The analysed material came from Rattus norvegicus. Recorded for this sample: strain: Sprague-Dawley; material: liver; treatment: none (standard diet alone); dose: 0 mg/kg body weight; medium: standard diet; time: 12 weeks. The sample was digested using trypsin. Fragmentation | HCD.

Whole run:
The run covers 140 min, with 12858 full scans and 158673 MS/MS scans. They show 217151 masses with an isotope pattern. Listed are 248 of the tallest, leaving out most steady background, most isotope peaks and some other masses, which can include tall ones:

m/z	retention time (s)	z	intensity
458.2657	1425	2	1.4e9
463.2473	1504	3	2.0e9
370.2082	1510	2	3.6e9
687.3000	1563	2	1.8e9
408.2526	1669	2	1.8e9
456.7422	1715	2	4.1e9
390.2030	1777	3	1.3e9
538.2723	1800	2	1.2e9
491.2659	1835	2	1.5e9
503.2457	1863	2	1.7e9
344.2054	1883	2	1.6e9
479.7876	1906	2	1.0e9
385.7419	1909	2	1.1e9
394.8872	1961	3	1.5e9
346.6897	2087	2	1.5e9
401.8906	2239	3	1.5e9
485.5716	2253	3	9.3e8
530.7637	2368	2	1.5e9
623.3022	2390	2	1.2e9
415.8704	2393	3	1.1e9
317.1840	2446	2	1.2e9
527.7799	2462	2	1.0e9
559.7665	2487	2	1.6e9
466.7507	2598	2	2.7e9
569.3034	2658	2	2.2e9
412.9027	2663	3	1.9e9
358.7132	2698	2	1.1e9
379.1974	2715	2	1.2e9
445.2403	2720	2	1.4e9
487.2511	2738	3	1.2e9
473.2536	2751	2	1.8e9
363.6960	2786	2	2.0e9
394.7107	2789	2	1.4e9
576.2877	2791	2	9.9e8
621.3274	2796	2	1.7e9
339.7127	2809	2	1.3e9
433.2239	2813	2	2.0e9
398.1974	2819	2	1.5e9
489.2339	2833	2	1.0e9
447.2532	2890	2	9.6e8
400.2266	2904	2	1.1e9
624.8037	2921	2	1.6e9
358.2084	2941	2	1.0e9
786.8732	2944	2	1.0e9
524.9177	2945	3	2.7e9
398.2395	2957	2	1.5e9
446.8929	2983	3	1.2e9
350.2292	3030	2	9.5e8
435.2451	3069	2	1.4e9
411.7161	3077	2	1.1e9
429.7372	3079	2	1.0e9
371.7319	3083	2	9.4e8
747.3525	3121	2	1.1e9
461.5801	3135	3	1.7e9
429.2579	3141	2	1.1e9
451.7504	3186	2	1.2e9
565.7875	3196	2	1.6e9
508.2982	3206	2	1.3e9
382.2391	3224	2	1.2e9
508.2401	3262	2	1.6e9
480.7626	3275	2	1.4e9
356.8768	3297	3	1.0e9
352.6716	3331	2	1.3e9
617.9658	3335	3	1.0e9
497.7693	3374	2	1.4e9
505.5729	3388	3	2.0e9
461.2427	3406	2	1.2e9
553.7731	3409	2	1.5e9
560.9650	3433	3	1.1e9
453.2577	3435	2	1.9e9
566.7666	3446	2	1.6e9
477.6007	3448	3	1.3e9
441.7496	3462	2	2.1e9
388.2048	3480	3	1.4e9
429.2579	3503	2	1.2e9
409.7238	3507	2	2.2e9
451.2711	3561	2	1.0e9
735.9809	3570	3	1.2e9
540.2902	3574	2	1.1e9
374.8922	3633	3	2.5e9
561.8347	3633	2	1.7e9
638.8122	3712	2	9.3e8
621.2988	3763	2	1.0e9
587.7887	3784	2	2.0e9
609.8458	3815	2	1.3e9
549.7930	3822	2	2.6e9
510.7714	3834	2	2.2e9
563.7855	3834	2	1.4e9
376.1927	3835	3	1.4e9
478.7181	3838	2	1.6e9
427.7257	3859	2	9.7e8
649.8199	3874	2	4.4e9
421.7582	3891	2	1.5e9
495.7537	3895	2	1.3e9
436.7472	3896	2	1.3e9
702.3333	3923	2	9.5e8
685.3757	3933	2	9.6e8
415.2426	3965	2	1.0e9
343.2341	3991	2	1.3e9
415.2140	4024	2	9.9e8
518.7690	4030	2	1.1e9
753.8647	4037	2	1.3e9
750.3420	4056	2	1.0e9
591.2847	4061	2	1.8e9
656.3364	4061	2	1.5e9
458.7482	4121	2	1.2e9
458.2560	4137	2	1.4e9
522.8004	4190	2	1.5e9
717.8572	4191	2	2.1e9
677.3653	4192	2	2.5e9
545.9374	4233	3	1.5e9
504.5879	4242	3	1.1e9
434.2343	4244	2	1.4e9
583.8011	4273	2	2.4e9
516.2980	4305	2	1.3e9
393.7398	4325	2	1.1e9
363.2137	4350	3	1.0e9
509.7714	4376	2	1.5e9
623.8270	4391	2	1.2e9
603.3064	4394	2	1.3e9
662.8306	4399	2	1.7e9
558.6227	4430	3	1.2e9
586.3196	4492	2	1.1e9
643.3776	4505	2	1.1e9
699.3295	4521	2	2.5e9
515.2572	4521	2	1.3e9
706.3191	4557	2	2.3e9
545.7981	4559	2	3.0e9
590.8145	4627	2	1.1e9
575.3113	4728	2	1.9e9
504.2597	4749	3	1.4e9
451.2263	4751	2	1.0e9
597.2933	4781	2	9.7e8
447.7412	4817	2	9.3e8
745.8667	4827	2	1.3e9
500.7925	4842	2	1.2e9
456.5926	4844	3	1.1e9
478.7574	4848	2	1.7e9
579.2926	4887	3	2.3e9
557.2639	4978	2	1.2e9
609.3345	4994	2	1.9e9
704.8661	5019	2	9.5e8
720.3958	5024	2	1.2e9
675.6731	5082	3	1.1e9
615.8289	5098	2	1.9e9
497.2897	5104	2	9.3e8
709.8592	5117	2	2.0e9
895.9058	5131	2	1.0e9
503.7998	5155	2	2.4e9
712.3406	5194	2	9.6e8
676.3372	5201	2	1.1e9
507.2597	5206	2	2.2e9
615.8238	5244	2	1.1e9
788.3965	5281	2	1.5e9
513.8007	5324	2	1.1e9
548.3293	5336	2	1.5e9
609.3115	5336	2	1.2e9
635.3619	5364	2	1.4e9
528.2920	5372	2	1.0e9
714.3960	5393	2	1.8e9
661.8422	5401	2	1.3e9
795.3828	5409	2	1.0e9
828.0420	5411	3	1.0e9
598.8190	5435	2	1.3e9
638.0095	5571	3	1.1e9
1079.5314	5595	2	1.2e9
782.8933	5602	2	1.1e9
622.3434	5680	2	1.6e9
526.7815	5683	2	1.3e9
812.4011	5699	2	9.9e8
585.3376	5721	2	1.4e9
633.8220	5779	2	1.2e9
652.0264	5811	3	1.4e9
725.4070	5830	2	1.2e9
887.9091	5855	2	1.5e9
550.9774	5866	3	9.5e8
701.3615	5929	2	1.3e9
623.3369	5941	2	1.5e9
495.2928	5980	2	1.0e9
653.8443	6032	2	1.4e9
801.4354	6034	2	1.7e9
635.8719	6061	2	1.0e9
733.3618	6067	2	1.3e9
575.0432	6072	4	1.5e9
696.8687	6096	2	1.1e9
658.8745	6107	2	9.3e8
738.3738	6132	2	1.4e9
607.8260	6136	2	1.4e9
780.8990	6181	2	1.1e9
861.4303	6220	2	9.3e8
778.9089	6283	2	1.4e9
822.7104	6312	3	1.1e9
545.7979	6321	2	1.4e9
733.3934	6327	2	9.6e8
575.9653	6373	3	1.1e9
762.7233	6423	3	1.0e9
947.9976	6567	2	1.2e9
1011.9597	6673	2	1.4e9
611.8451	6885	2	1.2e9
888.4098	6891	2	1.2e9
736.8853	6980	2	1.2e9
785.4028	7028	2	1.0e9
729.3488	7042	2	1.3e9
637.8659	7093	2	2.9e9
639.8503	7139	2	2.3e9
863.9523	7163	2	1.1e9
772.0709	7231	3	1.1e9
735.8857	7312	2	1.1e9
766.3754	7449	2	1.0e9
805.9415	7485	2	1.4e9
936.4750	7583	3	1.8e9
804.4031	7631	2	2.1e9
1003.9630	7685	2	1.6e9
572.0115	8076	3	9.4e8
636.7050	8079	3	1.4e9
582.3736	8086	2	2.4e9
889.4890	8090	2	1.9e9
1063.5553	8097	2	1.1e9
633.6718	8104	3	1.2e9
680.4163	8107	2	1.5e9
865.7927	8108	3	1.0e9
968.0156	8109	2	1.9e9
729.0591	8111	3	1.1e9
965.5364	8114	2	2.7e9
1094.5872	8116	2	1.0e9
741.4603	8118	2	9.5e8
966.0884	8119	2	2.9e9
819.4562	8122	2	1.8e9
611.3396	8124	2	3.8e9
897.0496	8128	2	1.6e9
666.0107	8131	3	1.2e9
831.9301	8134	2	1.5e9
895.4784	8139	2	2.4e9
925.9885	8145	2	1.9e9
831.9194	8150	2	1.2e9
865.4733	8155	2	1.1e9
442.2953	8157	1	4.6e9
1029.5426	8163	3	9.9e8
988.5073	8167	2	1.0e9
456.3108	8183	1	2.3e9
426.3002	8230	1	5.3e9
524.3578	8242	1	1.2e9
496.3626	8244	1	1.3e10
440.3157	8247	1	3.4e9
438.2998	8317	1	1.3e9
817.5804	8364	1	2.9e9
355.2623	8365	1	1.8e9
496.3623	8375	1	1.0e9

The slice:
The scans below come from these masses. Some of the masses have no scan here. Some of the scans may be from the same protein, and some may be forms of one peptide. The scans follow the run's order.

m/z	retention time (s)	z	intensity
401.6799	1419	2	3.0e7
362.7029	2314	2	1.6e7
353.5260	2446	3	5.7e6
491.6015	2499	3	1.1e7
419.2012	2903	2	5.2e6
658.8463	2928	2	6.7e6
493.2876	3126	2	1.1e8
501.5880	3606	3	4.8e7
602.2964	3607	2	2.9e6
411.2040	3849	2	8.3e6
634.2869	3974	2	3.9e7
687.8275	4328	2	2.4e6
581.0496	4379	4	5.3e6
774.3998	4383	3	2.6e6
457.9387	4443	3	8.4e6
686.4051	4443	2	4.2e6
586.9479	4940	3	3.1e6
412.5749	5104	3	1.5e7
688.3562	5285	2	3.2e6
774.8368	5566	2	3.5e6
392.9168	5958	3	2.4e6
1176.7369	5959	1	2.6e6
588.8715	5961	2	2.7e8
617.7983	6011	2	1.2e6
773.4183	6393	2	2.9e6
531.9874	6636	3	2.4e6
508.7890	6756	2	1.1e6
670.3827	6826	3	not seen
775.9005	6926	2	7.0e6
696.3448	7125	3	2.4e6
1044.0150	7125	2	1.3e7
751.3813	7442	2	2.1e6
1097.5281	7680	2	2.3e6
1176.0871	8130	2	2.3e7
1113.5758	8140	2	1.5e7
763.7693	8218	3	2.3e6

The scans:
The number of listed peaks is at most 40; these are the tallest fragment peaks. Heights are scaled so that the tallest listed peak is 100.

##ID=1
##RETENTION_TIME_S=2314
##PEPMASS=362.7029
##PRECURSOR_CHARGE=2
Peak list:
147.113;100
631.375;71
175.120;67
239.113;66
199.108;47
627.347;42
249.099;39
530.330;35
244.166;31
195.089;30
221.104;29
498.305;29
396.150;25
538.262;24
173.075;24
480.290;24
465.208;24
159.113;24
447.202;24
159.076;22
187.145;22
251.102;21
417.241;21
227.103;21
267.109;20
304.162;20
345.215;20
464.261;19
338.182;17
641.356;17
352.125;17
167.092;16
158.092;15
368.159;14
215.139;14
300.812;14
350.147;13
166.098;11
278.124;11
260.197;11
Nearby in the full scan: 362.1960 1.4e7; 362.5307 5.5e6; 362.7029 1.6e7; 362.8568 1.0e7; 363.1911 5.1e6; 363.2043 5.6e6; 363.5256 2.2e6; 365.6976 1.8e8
Peak identities: none
Candidate: unassigned

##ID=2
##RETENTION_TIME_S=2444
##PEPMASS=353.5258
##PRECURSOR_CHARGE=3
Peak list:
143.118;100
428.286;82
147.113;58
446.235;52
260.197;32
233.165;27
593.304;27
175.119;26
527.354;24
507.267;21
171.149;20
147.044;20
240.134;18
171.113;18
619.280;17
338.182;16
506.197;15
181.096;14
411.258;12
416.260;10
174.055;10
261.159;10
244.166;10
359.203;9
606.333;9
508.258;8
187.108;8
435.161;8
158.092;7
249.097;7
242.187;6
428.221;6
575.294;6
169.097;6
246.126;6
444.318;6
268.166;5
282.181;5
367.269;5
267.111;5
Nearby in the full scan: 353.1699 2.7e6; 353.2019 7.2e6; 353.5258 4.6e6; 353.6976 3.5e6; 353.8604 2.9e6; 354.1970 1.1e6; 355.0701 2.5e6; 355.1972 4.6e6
Peak identities: 147.113 is y1 +K | 260.197 is y2 +L | 444.318 is y4 +AL | 242.187 is y2-H2O
Candidate: YQGEHALLK
Confidence: good, 90%
Protein: CCA tRNA nucleotidyltransferase 1, mitochondrial (Trnt1, Q4VBH2)

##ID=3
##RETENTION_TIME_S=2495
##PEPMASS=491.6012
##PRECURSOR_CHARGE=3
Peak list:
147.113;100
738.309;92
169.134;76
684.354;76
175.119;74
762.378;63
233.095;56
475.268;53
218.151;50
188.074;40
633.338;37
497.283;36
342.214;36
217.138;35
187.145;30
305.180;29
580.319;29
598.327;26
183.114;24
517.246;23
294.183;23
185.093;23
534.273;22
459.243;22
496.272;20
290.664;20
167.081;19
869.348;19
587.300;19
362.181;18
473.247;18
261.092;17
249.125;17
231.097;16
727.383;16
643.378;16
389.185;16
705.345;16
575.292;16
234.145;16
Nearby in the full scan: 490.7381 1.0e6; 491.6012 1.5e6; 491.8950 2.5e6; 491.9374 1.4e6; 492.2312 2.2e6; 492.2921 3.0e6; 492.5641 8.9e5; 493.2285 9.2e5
Peak identities: 147.113 is y1 +K | 534.273 is y4 +QQM | 633.338 is y5 +V | 762.378 is y6 +E | 497.283 is b4 | 598.327 is b5 +T | 389.185 is y3-NH3 | 517.246 is y4-NH3 | 580.319 is b5-H2O | 290.664 is b5-H2O 2+
Candidate: RKPDTIEVQQMK
Confidence: firm, 99%
Protein: Moesin (Msn, O35763) (or a close relative)

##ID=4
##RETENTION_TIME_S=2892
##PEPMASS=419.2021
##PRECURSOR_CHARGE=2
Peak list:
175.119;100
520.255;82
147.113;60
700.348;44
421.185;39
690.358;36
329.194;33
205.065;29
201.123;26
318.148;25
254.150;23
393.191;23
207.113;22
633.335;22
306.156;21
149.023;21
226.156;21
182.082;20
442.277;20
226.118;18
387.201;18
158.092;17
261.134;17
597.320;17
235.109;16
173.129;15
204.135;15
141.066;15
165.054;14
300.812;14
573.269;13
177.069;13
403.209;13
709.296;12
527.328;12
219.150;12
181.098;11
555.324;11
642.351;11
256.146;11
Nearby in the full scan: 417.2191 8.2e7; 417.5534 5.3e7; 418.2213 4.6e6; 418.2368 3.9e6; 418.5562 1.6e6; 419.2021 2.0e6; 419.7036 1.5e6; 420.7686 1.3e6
Peak identities: 175.119 is y1 +R | 421.185 is y3 +MD | 520.255 is y4 +V | 633.335 is y5 +L | 690.358 is y6 +G | 205.065 is b2 +M(+15.99)G | 318.148 is b3 +L | 158.092 is y1-NH3 | 141.066 is b2-CH4SO | 254.150 is b3-CH4SO | 177.069 is a2 | 387.201 is precursor-CH4SO 2+
Candidate: M(+15.99)GLVMDR
Confidence: firm, 99%
Protein: Heterogeneous nuclear ribonucleoprotein M (Hnrnpm, Q62826)

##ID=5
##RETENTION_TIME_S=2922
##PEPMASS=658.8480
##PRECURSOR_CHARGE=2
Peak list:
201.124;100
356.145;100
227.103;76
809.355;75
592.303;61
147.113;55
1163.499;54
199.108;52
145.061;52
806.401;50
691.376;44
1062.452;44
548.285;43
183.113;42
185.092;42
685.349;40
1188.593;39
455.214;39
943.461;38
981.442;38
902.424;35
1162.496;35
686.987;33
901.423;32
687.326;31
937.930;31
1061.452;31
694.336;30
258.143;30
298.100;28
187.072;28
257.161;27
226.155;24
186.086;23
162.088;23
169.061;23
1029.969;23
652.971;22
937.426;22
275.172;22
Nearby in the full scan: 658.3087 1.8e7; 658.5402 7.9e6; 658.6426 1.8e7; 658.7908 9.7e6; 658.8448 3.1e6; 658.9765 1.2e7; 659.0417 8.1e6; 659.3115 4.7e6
Peak identities: 147.113 is y1 +K | 1188.593 is y10 | 226.155 is b2 +KP
Candidate: KPDTIEVQQMK
Confidence: tentative, 60%
Alternatives: KPDTIEVQMQK, speculative, 30%
The order of two neighbouring residues is in doubt.
Protein: Moesin (Msn, O35763) (or a close relative), if the peptide is right
Probable co-eluting peptide: EVKPEEVTC(+57.02)SEHC(+57.02)LQK, 3+, precursor 658.31. Ions: 275.172 is y2 | 548.285 is y4 | 685.349 is y5 | 901.423 is y7 | 1061.452 is y8 | 1162.496 is y9

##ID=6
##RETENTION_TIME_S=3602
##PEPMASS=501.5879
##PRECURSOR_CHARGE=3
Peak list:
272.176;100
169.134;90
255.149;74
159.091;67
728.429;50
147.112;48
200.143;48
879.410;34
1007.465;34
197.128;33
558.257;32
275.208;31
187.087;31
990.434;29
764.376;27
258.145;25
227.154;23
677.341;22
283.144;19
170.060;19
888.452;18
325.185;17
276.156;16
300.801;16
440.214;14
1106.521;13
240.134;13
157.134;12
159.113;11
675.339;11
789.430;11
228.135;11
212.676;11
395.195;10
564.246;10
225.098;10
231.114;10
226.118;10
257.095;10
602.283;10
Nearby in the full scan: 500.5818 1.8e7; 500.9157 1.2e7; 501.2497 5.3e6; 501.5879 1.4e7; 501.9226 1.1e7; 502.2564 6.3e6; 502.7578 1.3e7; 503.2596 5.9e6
Peak identities: 147.112 is y1 +K | 275.208 is y2 +K | 677.341 is y6 | 764.376 is y7 +S | 879.410 is y8 +D | 440.214 is y8 2+ | 1007.465 is y9 +Q | 1106.521 is y10 +V | 990.434 is y9-NH3 | 272.176 is a2 | 325.185 is int. PVQ | 159.091 is W immonium
Candidate: WLPVQDSGTEDKK
Confidence: firm, 99%
Protein: Signal peptidase complex subunit 1 (Spcs1, D3ZFK5)

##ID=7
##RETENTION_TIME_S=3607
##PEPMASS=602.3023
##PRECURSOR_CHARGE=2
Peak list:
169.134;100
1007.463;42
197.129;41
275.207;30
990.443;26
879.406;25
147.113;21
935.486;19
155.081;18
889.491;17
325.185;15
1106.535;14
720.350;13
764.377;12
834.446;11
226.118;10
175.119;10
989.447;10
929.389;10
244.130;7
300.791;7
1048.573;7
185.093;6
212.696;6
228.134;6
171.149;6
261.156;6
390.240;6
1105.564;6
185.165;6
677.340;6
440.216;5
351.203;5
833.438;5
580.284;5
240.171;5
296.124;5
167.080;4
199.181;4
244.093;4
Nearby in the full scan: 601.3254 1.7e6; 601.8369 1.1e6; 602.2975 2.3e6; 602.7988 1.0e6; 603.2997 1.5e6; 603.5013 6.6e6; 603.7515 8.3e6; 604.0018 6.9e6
Against scan 6, this peptide measures about 299.15 Da lighter. The two peak together, so the shorter may have broken off the longer in the ion source. Recurring here: that scan's y1, y2, y6, y7, y8, y9 and y10.
Peak identities: 147.113 is y1 +K | 275.207 is y2 +K | 390.240 is y3 +D | 677.340 is y6 +GTE | 764.377 is y7 +S | 879.406 is y8 +D | 1007.463 is y9 +Q | 1106.535 is y10 +V | 197.129 is b2 +PV | 325.185 is b3 +Q | 440.216 is b4 +D | 929.389 is b9 | 989.447 is y9-H2O | 990.443 is y9-NH3 | 169.134 is a2 | 228.134 is int. VQ | 244.093 is int. QD | 244.130 is int. DK
Candidate: PVQDSGTEDKK
Confidence: good, 90%
Protein: Signal peptidase complex subunit 1 (Spcs1, D3ZFK5)

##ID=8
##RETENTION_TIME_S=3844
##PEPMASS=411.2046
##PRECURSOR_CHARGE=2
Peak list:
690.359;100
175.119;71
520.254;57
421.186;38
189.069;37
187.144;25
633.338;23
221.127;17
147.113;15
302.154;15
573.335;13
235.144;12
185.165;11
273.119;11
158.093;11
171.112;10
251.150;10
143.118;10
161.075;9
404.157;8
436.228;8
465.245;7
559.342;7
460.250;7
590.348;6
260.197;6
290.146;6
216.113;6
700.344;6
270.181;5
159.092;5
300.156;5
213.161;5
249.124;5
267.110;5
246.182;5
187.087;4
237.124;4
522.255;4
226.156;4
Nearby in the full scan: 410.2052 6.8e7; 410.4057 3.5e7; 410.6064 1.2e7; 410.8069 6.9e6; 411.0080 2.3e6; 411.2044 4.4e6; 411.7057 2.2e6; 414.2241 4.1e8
Against scan 4, the neutral mass is about 15.99 Da lighter. The peaks in common include scan 4's y1, y3, y4, y5 and y6. Moved by the same mass: scan 4's b2 to 189.069, b3 to 302.154.
Peak identities: 175.119 is y1 +R | 290.146 is y2 +D | 421.186 is y3 +M | 520.254 is y4 +V | 633.338 is y5 +L | 690.359 is y6 +G | 189.069 is b2 +MG | 302.154 is b3 +L | 158.093 is y1-NH3 | 273.119 is y2-NH3 | 404.157 is y3-NH3 | 161.075 is a2 | 143.118 is int. GL-CO | 171.112 is int. GL | 185.165 is int. LV-CO | 213.161 is int. LV | 270.181 is int. GLV
Candidate: MGLVMDR
Confidence: firm, 99%
Protein: Heterogeneous nuclear ribonucleoprotein M (Hnrnpm, Q62826)

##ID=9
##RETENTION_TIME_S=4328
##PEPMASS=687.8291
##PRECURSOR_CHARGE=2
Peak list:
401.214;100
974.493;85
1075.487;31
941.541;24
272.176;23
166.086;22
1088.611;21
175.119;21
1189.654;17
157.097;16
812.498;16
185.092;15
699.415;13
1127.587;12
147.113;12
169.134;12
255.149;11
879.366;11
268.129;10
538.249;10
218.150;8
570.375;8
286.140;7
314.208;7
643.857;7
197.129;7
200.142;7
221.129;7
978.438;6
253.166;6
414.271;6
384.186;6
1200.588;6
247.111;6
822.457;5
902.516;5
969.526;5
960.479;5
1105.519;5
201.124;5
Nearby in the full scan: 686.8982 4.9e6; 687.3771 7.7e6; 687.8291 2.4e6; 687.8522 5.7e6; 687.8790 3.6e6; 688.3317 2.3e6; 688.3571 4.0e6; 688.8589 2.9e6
Compared with scan 6, the neutral mass is about 128.10 Da lighter. The peaks in common include that scan's y1. Shifted by that mass: that scan's y9 to 879.366 (y8 here), y10 to 978.438 (y9 here).
Peak identities: 147.113 is y1 +K | 879.366 is y8 | 978.438 is y9 +V | 1075.487 is y10 +P | 538.249 is y10 2+ | 272.176 is a2
Candidate: WLPVQDSGTEDK
Confidence: good, 90%
Protein: Signal peptidase complex subunit 1 (Spcs1, D3ZFK5)
Probable co-eluting peptide: SPTFELERPVAK, 2+, precursor 687.38. Ions: 185.092 is b2 | 218.150 is y2 | 286.140 is b3 | 414.271 is y4 | 570.375 is y5 | 699.415 is y6 | 812.498 is y7 | 941.541 is y8 | 960.479 is b8 | 1088.611 is y9 | 1189.654 is y10

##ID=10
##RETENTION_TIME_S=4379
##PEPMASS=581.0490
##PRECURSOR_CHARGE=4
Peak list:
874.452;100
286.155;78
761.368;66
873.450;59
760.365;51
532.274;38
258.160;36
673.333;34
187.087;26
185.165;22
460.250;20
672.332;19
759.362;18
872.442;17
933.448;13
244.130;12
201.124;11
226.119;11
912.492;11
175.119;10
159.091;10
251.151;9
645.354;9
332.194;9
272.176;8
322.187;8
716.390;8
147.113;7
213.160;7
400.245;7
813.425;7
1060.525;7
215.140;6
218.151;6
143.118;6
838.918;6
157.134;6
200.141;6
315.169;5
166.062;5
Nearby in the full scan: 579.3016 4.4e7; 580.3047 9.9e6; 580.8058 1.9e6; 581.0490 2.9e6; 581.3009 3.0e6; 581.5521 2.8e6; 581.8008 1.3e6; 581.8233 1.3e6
Peak identities: 147.113 is y1 +K | 218.151 is y2 +A | 332.194 is y3 +N | 532.274 is y5 +AE | 645.354 is y6 +I | 716.390 is y7 +A | 933.448 is y17 2+ | 213.160 is b2 +IV | 838.918 is b15 2+ | 200.141 is y2-H2O | 201.124 is y2-NH3 | 315.169 is y3-NH3 | 673.333 is b12-H2O 2+ | 185.165 is a2
Candidate: IVDKPGDHDRETLEAIAENAK
Confidence: good, 90%
Protein: CCA tRNA nucleotidyltransferase 1, mitochondrial (Trnt1, Q4VBH2)

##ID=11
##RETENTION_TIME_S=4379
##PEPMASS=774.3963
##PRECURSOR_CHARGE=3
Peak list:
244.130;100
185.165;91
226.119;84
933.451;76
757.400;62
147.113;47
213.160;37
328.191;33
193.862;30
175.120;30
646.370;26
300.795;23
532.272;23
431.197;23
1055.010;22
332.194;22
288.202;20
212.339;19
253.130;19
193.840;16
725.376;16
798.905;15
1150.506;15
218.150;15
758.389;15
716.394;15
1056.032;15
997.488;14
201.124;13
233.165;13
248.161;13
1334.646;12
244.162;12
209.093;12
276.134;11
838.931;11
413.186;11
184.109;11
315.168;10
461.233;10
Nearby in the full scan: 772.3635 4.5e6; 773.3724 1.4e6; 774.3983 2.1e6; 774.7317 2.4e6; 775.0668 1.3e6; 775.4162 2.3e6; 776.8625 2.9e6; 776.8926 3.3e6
The same neutral mass as scan 10, at another charge and at about the same time. The peaks in common include scan 10's b2, y1, y2, y3, y5, y7 and y17 2+.
Peak identities: 147.113 is y1 +K | 218.150 is y2 +A | 332.194 is y3 +N | 461.233 is y4 +E | 532.272 is y5 +A | 716.394 is y7 +AI | 798.905 is y14 2+ | 933.451 is y17 2+ +PGD | 997.488 is y18 2+ +K | 1055.010 is y19 2+ +D | 213.160 is b2 +IV | 328.191 is b3 +D | 725.376 is b7 | 201.124 is y2-NH3 | 315.168 is y3-NH3 | 185.165 is a2 | 244.130 is int. DK
Candidate: IVDKPGDHDRETLEAIAENAK
Confidence: firm, 99%
Protein: CCA tRNA nucleotidyltransferase 1, mitochondrial (Trnt1, Q4VBH2)

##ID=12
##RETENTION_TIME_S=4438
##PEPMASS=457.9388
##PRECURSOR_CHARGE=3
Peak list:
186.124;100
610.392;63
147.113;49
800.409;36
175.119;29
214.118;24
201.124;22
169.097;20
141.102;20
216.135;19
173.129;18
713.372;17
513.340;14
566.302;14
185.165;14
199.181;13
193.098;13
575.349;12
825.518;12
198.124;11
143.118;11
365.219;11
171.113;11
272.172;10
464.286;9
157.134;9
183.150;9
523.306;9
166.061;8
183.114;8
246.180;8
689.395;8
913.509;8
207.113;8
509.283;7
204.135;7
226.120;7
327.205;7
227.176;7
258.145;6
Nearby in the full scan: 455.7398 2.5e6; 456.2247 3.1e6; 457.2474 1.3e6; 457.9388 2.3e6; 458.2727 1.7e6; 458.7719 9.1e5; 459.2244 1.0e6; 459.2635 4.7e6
Peak identities: 147.113 is y1 +K | 246.180 is y2 +V | 513.340 is y5 +PVA | 610.392 is y6 +P | 825.518 is y8 +SK | 523.306 is y10 2+ +GY | 214.118 is b2 +NV | 327.205 is b3 +L | 186.124 is a2 | 143.118 is int. LG-CO | 171.113 is int. LG | 198.124 is int. SK-H2O | 216.135 is int. SK | 365.219 is int. PPVA | 464.286 is int. PPVAV
Candidate: NVLGYSKPPVAVK
Confidence: firm, 99%
Protein: D-2-hydroxyglutarate dehydrogenase, mitochondrial (D2hgdh, P84850)

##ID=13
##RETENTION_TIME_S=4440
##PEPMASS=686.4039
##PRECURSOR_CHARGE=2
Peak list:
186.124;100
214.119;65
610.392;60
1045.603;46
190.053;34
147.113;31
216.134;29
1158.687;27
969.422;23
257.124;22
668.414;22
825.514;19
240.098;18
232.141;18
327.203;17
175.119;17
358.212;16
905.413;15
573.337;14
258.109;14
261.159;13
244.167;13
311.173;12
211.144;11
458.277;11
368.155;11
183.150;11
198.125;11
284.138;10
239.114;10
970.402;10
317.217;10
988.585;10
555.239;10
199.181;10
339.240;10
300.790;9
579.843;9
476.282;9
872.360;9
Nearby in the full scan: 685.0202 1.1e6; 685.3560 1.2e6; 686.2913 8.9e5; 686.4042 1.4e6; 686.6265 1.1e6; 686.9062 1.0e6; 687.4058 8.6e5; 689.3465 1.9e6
Same neutral mass as scan 12, in a different charge state and at about the same time. The peaks in common include that scan's b2, b3, y1, y6 and y8.
Peak identities: 147.113 is y1 +K | 317.217 is y3 +AV | 610.392 is y6 +PPV | 825.514 is y8 +SK | 988.585 is y9 +Y | 1045.603 is y10 +G | 1158.687 is y11 +L | 579.843 is y11 2+ | 214.119 is b2 +NV | 327.203 is b3 +L | 186.124 is a2 | 198.125 is int. SK-H2O | 216.134 is int. SK
Candidate: NVLGYSKPPVAVK
Confidence: firm, 99%
Protein: D-2-hydroxyglutarate dehydrogenase, mitochondrial (D2hgdh, P84850)

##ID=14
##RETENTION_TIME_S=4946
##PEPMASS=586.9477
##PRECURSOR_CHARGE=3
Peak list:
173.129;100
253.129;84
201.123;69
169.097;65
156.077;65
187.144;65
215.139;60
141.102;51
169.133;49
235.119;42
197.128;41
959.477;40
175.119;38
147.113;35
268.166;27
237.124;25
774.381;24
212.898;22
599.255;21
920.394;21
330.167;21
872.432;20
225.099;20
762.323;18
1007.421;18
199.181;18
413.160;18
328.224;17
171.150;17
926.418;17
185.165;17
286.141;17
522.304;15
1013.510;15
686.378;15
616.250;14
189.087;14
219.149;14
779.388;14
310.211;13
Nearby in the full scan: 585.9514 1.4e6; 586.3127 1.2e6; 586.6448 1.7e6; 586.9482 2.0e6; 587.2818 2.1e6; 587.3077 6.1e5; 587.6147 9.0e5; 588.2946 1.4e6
Peak identities: 156.077 is y1 +H | 253.129 is y2 +P | 413.160 is y3 +C(+57.02) | 599.255 is y5 +SV | 762.323 is y6 +Y | 920.394 is y8 +SA | 1007.421 is y9 +S | 169.097 is b2 +AP | 268.166 is b3 +V | 235.119 is y2-H2O | 141.102 is a2 | 310.211 is int. PVI
Candidate: APVIFSHSSAYSVC(+57.02)PH
Confidence: firm, 99%
Protein: Dipeptidase 1 (Dpep1, P31430)

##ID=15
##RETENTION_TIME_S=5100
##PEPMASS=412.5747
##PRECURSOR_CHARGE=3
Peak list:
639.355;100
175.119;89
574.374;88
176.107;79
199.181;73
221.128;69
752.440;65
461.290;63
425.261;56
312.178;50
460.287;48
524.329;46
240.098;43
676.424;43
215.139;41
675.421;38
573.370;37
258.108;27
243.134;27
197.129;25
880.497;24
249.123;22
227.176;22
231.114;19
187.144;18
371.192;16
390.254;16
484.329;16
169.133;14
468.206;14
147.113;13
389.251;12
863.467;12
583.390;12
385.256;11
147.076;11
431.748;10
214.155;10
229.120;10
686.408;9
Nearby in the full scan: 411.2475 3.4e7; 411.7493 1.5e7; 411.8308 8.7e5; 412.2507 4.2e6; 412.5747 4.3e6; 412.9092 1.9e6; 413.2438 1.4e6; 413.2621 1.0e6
Peak identities: 175.119 is y1 +R | 312.178 is y2 +H | 425.261 is y3 +I | 524.329 is y4 +V | 639.355 is y5 +D | 752.440 is y6 +I | 880.497 is y7 +Q | 227.176 is b2 +IL | 863.467 is y7-NH3 | 431.748 is y7-H2O 2+ | 199.181 is a2 | 371.192 is int. LEQ
Candidate: ILEQIDVIHR
Confidence: firm, 99%
Protein: Dipeptidase 1 (Dpep1, P31430)

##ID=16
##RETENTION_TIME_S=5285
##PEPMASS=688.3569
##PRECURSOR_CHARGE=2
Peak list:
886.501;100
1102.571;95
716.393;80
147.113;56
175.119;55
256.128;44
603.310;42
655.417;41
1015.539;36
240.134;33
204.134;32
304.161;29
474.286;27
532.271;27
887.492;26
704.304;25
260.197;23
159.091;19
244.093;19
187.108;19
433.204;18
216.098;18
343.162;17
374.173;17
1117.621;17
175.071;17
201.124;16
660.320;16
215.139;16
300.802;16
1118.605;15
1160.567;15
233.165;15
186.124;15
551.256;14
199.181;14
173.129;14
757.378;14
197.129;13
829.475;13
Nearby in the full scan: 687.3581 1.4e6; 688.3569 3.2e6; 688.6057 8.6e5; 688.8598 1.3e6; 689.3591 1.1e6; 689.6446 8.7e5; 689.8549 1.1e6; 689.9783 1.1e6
Peak identities: 175.119 is y1 +R | 304.161 is y2 +E | 433.204 is y3 +E | 532.271 is y4 +V | 603.310 is y5 +A | 716.393 is y6 +L | 829.475 is y7 +I | 886.501 is y8 +G | 1015.539 is y9 +E | 1102.571 is y10 +S | 175.071 is b2 +SS | 660.320 is b7 | 256.128 is b3-H2O | 343.162 is b4-H2O | 187.108 is int. SV
Candidate: SSVSEGILAVEER
Confidence: firm, 99%
Protein: Conserved oligomeric Golgi complex subunit 2 (Cog2, A6KJ08)

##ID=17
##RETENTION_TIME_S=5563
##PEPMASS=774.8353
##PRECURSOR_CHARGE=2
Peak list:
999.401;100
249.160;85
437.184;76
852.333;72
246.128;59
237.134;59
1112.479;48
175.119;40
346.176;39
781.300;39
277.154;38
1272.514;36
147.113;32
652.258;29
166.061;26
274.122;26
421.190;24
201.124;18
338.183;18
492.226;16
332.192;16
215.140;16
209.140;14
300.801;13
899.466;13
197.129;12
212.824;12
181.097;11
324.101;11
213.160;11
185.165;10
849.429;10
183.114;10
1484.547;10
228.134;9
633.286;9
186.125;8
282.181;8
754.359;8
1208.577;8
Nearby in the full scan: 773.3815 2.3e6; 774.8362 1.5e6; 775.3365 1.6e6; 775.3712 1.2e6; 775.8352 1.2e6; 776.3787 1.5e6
Peak identities: 147.113 is y1 +K | 332.192 is y3 +GQ | 492.226 is y4 +C(+57.02) | 652.258 is y5 +C(+57.02) | 781.300 is y6 +E | 852.333 is y7 +A | 999.401 is y8 +F | 1112.479 is y9 +L | 1272.514 is y10 +C(+57.02) | 277.154 is b2 +LY | 437.184 is b3 +C(+57.02) | 249.160 is a2 | 246.128 is int. C(+57.02)L-CO | 274.122 is int. C(+57.02)L | 324.101 is int. YC(+57.02) | 421.190 is int. C(+57.02)LF
Candidate: LYC(+57.02)LFAEC(+57.02)C(+57.02)GQK
Confidence: firm, 99%
Protein: Torsin-1A (Tor1a, Q68G38)

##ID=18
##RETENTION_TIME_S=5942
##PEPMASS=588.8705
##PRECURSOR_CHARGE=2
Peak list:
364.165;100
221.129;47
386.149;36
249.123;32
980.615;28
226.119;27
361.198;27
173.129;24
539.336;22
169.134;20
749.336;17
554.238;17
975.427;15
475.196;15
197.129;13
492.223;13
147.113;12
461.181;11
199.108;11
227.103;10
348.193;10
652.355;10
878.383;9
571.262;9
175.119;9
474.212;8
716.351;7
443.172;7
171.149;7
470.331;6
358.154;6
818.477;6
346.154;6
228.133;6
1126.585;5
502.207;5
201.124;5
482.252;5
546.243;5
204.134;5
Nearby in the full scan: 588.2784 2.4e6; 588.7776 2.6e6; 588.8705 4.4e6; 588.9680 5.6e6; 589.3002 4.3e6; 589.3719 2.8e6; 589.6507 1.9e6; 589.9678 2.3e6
Peak identities: 147.113 is y1 +K | 470.331 is y4 +PLI | 980.615 is y9 | 539.336 is y10 2+ +P | 197.129 is b2 +VP | 169.134 is a2
Candidate: VPPVQVSPLIK
Confidence: good, 90%
Protein: ATP synthase F(0) complex subunit e, mitochondrial (Atp5me, P29419)

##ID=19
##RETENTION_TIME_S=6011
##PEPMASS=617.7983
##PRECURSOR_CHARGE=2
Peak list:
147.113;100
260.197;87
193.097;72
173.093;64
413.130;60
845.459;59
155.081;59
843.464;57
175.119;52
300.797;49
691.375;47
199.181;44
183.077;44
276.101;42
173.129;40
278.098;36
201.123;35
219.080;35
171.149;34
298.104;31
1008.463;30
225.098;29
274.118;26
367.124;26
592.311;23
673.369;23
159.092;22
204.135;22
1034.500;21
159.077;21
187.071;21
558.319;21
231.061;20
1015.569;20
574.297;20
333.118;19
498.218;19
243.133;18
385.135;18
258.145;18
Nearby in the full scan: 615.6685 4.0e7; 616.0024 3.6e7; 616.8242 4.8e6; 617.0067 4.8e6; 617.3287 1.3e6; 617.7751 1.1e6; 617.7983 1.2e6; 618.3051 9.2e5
Peak identities: none
Candidate: no peptide assigned

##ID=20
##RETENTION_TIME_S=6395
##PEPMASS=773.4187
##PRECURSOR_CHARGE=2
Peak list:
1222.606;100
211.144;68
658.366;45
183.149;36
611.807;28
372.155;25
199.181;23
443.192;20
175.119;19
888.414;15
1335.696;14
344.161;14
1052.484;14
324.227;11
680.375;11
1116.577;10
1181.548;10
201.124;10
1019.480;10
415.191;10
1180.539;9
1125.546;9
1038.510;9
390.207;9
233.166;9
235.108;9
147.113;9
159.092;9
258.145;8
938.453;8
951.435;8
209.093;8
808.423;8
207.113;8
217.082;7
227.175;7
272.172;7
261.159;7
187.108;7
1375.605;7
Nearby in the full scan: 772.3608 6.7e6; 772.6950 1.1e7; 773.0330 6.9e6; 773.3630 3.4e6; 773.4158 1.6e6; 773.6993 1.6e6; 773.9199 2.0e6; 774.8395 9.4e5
Peak identities: 175.119 is y1 +R | 680.375 is y6 | 808.423 is y7 +Q | 1038.510 is y9 +TE | 1125.546 is y10 +S | 1222.606 is y11 +P | 611.807 is y11 2+ | 1335.696 is y12 +I | 211.144 is b2 +IP | 324.227 is b3 +I | 183.149 is a2 | 201.124 is int. SL | 207.113 is int. FS-CO | 235.108 is int. FS
Candidate: IPIPSTEQGTFSLR
Confidence: firm, 99%
Protein: Natural resistance-associated macrophage protein 1 (Slc11a1, A6JVU4)

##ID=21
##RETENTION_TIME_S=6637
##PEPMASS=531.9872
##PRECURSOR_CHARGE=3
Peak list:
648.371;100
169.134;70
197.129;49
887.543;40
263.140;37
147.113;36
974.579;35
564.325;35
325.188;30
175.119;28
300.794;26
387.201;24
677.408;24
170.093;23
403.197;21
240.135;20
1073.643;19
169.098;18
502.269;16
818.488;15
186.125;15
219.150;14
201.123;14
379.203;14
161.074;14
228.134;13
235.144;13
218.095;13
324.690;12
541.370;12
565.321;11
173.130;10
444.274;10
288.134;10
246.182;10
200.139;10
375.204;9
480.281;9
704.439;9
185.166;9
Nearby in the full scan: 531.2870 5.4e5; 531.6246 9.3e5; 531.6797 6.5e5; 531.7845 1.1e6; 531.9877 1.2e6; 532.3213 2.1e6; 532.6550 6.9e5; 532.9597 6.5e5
Against scan 18, the neutral mass is about 417.21 Da heavier. The peaks in common include that scan's b2. Shifted by that mass: that scan's y1 to 564.325 (y4 here), y4 to 887.543 (y7 here).
Peak identities: 175.119 is y1 +R | 379.203 is y3 +FG | 564.325 is y4 +K(+57.02) | 677.408 is y5 +I | 887.543 is y7 +PL | 444.274 is y7 2+ | 974.579 is y8 +S | 1073.643 is y9 +V | 197.129 is b2 +VP | 169.134 is a2 | 325.188 is int. PVQ
Candidate: VPPVQVSPLIK(+57.02)FGR
Confidence: good, 90%
Protein: ATP synthase F(0) complex subunit e, mitochondrial (Atp5me, P29419)

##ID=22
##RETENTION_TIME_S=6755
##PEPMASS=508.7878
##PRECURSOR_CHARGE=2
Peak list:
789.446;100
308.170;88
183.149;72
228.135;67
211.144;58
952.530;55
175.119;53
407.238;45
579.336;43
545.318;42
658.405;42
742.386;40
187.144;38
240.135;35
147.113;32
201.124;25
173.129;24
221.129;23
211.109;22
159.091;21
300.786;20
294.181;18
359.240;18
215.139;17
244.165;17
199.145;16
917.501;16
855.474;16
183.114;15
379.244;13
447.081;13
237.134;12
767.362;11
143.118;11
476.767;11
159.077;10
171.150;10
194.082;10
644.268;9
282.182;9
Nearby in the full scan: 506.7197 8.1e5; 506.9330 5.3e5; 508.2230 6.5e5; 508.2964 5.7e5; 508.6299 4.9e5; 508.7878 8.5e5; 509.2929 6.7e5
Peak identities: 175.119 is y1 +R | 359.240 is y3 +AL | 545.318 is y4 +W | 658.405 is y5 +L | 789.446 is y6 +M | 917.501 is y7 +Q | 228.135 is b2 +VQ | 211.109 is b2-NH3 | 159.091 is W immonium
Candidate: VQMLWALR
Confidence: firm, 99%
Protein: D-2-hydroxyglutarate dehydrogenase, mitochondrial (D2hgdh, P84850)

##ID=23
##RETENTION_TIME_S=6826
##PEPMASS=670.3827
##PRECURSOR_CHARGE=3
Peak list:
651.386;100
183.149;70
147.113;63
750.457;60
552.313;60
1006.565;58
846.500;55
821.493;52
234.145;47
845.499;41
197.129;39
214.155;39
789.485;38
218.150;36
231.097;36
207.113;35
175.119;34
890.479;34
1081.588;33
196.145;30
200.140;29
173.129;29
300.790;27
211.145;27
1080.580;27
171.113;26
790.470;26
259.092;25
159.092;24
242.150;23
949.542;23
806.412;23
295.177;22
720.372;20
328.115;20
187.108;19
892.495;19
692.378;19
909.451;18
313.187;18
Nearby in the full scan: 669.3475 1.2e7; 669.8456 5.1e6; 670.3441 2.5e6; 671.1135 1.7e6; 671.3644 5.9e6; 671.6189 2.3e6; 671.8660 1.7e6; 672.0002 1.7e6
Peak identities: none
Candidate: no reliable match

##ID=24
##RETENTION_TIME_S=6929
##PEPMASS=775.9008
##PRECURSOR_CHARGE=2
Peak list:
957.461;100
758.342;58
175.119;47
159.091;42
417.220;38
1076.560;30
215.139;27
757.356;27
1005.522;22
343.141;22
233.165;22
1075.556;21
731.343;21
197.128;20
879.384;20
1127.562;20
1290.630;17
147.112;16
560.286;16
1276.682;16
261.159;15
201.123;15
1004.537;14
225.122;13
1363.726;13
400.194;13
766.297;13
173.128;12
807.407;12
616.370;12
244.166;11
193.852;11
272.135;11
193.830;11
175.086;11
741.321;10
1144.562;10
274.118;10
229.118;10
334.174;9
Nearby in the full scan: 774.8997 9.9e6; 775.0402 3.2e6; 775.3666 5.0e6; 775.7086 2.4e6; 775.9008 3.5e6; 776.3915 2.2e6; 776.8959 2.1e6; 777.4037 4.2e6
Peak identities: 175.119 is y1 +R | 957.461 is y8 | 1127.562 is y10 +GL | 1290.630 is y11 +Y | 261.159 is b2 +FL | 233.165 is a2 | 334.174 is int. LYG
Candidate: FLYGLPIEEQEGR
Confidence: good, 90%
Protein: Natural resistance-associated macrophage protein 1 (Slc11a1, A6JVU4)

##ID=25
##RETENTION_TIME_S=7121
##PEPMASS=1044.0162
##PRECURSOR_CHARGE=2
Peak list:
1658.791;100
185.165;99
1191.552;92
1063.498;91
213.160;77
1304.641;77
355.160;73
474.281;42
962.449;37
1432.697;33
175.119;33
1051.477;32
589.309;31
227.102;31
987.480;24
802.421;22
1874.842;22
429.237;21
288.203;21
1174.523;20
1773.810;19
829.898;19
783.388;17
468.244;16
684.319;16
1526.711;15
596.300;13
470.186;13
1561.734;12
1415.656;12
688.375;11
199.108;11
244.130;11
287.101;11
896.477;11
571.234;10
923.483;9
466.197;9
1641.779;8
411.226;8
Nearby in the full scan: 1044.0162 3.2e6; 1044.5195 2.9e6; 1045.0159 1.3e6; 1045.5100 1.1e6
Peak identities: 175.119 is y1 +R | 288.203 is y2 +L | 474.281 is y3 +W | 589.309 is y4 +D | 688.375 is y5 +V | 802.421 is y6 +N | 962.449 is y7 +C(+57.02) | 1063.498 is y8 +T | 1191.552 is y9 +Q | 1304.641 is y10 +L | 1432.697 is y11 +Q | 1561.734 is y12 +E | 1658.791 is y13 +P | 829.898 is y13 2+ | 1773.810 is y14 +D | 213.160 is b2 +VI | 429.237 is b4 +TD | 783.388 is b7 +PEQ | 896.477 is b8 +L | 1174.523 is y9-NH3 | 1641.779 is y13-NH3 | 411.226 is b4-H2O | 185.165 is a2 | 199.108 is int. PE-CO | 227.102 is int. PE | 355.160 is int. PEQ | 468.244 is int. PEQL | 470.186 is int. DPEQ | 596.300 is int. PEQLQ
Candidate: VITDPEQLQTC(+57.02)NVDWLR
Confidence: firm, 99%
Protein: D-2-hydroxyglutarate dehydrogenase, mitochondrial (D2hgdh, P84850)

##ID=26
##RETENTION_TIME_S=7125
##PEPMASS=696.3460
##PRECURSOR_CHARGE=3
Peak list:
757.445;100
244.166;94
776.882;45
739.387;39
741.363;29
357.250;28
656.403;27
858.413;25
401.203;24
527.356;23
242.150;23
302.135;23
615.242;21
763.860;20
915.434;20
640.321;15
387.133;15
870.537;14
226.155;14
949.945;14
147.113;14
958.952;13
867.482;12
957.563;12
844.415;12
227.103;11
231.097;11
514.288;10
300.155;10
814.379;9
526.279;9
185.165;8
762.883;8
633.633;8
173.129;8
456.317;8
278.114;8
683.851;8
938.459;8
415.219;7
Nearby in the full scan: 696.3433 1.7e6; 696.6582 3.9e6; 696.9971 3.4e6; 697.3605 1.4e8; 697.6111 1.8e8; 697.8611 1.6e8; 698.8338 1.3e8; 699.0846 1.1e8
Peak identities: 526.279 is b5 | 185.165 is a2
Candidate: VITDPEQLQTC(+57.02)NVDWLR
Confidence: tentative, 55%
Protein: D-2-hydroxyglutarate dehydrogenase, mitochondrial (D2hgdh, P84850), if the peptide is right

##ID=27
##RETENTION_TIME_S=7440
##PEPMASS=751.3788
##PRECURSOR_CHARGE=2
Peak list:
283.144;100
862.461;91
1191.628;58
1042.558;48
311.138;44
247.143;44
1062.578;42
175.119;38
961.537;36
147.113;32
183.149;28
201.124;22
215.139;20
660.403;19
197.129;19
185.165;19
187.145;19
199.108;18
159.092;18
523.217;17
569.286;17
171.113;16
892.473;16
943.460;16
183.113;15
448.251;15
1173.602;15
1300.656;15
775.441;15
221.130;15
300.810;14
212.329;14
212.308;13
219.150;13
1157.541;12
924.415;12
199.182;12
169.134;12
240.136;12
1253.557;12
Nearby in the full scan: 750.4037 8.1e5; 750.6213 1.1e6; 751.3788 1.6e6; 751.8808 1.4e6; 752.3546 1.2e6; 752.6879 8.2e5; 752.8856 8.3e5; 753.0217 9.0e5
Peak identities: 175.119 is y1 +R | 448.251 is y4 +SSV | 660.403 is y6 +VL | 775.441 is y7 +D | 862.461 is y8 +S | 961.537 is y9 +V | 1062.578 is y10 +T | 1191.628 is y11 +E | 311.138 is b2 +YF | 1173.602 is y11-H2O | 523.217 is b4-H2O | 283.144 is a2 | 183.113 is int. TV-H2O | 201.124 is int. TV
Candidate: YFETVSDVLSSVR
Confidence: firm, 99%
Protein: Conserved oligomeric Golgi complex subunit 2 (Cog2, A6KJ08)

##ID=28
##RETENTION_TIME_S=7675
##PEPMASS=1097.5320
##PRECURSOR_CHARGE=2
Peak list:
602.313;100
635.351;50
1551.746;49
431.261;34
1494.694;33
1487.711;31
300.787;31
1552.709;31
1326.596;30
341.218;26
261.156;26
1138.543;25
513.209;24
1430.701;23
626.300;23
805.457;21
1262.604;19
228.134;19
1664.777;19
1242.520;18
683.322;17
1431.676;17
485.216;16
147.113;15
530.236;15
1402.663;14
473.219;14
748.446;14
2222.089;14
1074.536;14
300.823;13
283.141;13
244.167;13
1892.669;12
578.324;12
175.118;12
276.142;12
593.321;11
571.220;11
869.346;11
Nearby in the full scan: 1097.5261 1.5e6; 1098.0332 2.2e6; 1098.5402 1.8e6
Peak identities: 147.113 is y1 +K | 261.156 is y2 +N | 431.261 is y4 +GI | 578.324 is y5 +F | 635.351 is y6 +G | 748.446 is y7 +I | 805.457 is y8 +G | 1138.543 is y11 +GM(+15.99)E | 1326.596 is y13 +GM | 1494.694 is y15 +PA | 1551.746 is y16 +G | 228.134 is b3 +GIG | 530.236 is b6 +MGN | 1430.701 is y15-CH4SO | 513.209 is b6-NH3 | 626.300 is b7-NH3 | 683.322 is b8-NH3 | 1242.520 is b14-H2O | 283.141 is int. GPAG
Candidate: GIGMGNLGPAGMGM(+15.99)EGIGFGINK
Confidence: good, 95%
Alternatives: GIGMGNLGPAGM(+15.99)GMEGIGFGINK, speculative, 5%
The peaks do not settle the modification site.
Protein: Heterogeneous nuclear ribonucleoprotein M (Hnrnpm, Q62826)

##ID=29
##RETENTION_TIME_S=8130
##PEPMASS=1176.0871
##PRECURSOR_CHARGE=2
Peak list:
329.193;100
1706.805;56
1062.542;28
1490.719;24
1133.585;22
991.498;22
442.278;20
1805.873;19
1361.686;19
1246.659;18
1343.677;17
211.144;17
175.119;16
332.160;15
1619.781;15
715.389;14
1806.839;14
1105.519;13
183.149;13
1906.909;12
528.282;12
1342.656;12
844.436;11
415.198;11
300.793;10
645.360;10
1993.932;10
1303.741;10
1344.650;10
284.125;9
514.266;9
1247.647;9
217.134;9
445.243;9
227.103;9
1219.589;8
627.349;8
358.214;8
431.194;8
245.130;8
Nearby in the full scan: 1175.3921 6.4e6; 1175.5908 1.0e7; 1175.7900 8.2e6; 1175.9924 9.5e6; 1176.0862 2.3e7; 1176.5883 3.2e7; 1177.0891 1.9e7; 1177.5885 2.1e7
Peak identities: 175.119 is y1 +R | 329.193 is y3 +PG | 442.278 is y4 +I | 715.389 is y6 +C(+57.02)I | 844.436 is y7 +E | 991.498 is y8 +F | 1062.542 is y9 +A | 1133.585 is y10 +A | 1246.659 is y11 +L | 1361.686 is y12 +D | 1490.719 is y13 +E | 1619.781 is y14 +E | 1706.805 is y15 +S | 1805.873 is y16 +V | 1906.909 is y17 +T | 1993.932 is y18 +S | 211.144 is b2 +LP | 358.214 is b3 +F | 445.243 is b4 +S | 645.360 is b6 +TV | 1105.519 is b10 | 1343.677 is y12-H2O | 1344.650 is y12-NH3 | 528.282 is b5-H2O | 627.349 is b6-H2O | 1342.656 is b13-H2O | 183.149 is a2 | 217.134 is int. PF-CO | 245.130 is int. PF | 332.160 is int. PFS
Candidate: LPFSTVSEEDLAAFEC(+57.02)IIPGR
Confidence: firm, 99%
Protein: D-2-hydroxyglutarate dehydrogenase, mitochondrial (D2hgdh, P84850)

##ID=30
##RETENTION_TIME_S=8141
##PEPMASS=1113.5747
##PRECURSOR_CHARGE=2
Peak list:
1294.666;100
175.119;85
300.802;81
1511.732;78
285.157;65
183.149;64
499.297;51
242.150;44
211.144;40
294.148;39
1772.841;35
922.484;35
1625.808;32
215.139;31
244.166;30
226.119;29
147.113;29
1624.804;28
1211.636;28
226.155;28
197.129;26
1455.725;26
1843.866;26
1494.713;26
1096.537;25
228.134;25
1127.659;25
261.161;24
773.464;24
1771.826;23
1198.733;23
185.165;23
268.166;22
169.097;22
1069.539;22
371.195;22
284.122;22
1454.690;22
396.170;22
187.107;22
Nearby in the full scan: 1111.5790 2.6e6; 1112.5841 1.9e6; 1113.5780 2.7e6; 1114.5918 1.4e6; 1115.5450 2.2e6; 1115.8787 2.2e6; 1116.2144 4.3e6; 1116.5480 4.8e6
Peak identities: 175.119 is y1 +R | 1294.666 is y11 | 1454.690 is y12 +C(+57.02) | 1511.732 is y13 +G | 1624.804 is y14 +L | 285.157 is b3 +AVN | 1494.713 is y13-NH3 | 1069.539 is y19-NH3 2+ | 1625.808 is y14 isotope
Candidate: AVNVAFLGC(+57.02)PGFTEVLQTFR
Confidence: good, 90%
Protein: D-2-hydroxyglutarate dehydrogenase, mitochondrial (D2hgdh, P84850)

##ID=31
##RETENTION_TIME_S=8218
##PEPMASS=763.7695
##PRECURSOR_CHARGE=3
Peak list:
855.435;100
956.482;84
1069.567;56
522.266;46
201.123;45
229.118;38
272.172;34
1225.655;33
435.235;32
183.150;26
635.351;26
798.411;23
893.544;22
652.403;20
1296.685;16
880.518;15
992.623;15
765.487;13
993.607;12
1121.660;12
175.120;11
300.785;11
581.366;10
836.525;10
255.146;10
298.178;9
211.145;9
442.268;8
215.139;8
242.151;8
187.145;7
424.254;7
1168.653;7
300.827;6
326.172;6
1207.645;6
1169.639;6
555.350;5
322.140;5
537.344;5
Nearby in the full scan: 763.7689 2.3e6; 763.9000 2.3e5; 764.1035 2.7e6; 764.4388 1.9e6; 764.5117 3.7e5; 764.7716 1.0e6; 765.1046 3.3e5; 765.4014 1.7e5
Peak identities: 175.120 is y1 +R | 272.172 is y2 +P | 435.235 is y3 +Y | 522.266 is y4 +S | 635.351 is y5 +I | 798.411 is y6 +Y | 855.435 is y7 +G | 956.482 is y8 +T | 1069.567 is y9 +L | 1225.655 is y11 +GV | 1296.685 is y12 +A | 229.118 is b2 +VE | 326.172 is b3 +P | 880.518 is b9 | 993.607 is b10 +L | 1121.660 is b12 +AG | 255.146 is y2-NH3 | 1207.645 is y11-H2O | 201.123 is a2 | 298.178 is a3 | 183.150 is int. PI-CO | 187.145 is int. LT-CO | 211.145 is int. PI | 215.139 is int. LT | 242.151 is int. GLA | 322.140 is int. TGY | 581.366 is int. PISLGL
Candidate: VEPISLGLALAGVLTGYISYPR
Confidence: firm, 99%
Protein: Torsin-1A (Tor1a, Q68G38)

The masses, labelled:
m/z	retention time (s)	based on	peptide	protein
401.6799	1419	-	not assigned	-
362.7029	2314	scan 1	not assigned	-
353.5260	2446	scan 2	YQGEHALLK	Trnt1
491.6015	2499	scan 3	RKPDTIEVQQMK	Msn (or a close relative)
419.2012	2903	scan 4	M(+15.99)GLVMDR	Hnrnpm
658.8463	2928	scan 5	KPDTIEVQQMK (uncertain)	Msn (or a close relative), if the peptide is right
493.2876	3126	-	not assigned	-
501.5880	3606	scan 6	WLPVQDSGTEDKK	Spcs1
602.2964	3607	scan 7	PVQDSGTEDKK	Spcs1
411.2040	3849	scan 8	MGLVMDR	Hnrnpm
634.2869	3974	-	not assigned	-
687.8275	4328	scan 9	WLPVQDSGTEDK	Spcs1
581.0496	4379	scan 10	IVDKPGDHDRETLEAIAENAK	Trnt1
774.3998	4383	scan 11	IVDKPGDHDRETLEAIAENAK	Trnt1
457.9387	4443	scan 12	NVLGYSKPPVAVK	D2hgdh
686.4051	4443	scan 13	NVLGYSKPPVAVK	D2hgdh
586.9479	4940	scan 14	APVIFSHSSAYSVC(+57.02)PH	Dpep1
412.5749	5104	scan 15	ILEQIDVIHR	Dpep1
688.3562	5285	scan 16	SSVSEGILAVEER	Cog2
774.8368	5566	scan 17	LYC(+57.02)LFAEC(+57.02)C(+57.02)GQK	Tor1a
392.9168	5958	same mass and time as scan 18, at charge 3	VPPVQVSPLIK	Atp5me
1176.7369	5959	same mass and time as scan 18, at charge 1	VPPVQVSPLIK	Atp5me
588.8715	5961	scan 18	VPPVQVSPLIK	Atp5me
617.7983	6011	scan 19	not assigned	-
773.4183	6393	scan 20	IPIPSTEQGTFSLR	Slc11a1
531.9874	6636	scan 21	VPPVQVSPLIK(+57.02)FGR	Atp5me
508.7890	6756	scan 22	VQMLWALR	D2hgdh
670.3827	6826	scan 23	not assigned	-
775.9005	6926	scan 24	FLYGLPIEEQEGR	Slc11a1
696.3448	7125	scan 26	VITDPEQLQTC(+57.02)NVDWLR (uncertain)	D2hgdh, if the peptide is right
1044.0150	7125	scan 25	VITDPEQLQTC(+57.02)NVDWLR	D2hgdh
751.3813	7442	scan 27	YFETVSDVLSSVR	Cog2
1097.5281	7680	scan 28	GIGMGNLGPAGMGM(+15.99)EGIGFGINK (site uncertain)	Hnrnpm
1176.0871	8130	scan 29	LPFSTVSEEDLAAFEC(+57.02)IIPGR	D2hgdh
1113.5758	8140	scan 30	AVNVAFLGC(+57.02)PGFTEVLQTFR	D2hgdh
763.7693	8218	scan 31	VEPISLGLALAGVLTGYISYPR	Tor1a

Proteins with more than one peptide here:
- Scans 2, 10 and 11: 2 peptides of CCA tRNA nucleotidyltransferase 1, mitochondrial (Trnt1, Q4VBH2). These scans cover residues 208-228 and 368-376 of its 434 residues.
- Scans 4, 8 and 28: 2 peptides of Heterogeneous nuclear ribonucleoprotein M (Hnrnpm, Q62826). These scans cover residues 283-305 and 397-403 of its 690 residues.
- Scans 6, 7 and 9: 3 peptides of Signal peptidase complex subunit 1 (Spcs1, D3ZFK5). These scans cover residues 137-149 of its 162 residues.
- Scans 12, 13, 22, 25, 29 and 30: 5 peptides of D-2-hydroxyglutarate dehydrogenase, mitochondrial (D2hgdh, P84850). These scans cover residues 71-108, 292-311, 393-400 and 498-510 of its 535 residues. Scan 26 may belong here too.
- Scans 14 and 15: 2 peptides of Dipeptidase 1 (Dpep1, P31430). These scans cover residues 98-107 and 229-244 of its 410 residues.
- Scans 16 and 27: 2 peptides of Conserved oligomeric Golgi complex subunit 2 (Cog2, A6KJ08). These scans cover residues 104-116 and 638-650 of its 730 residues.
- Scans 17 and 31: 2 peptides of Torsin-1A (Tor1a, Q68G38). These scans cover residues 21-54 of its 333 residues.
- Scans 18 and 21: 2 peptides of ATP synthase F(0) complex subunit e, mitochondrial (Atp5me, P29419). These scans cover residues 2-15 of its 71 residues.
- Scans 20 and 24: 2 peptides of Natural resistance-associated macrophage protein 1 (Slc11a1, A6JVU4). These scans cover residues 40-53 and 532-544 of its 548 residues.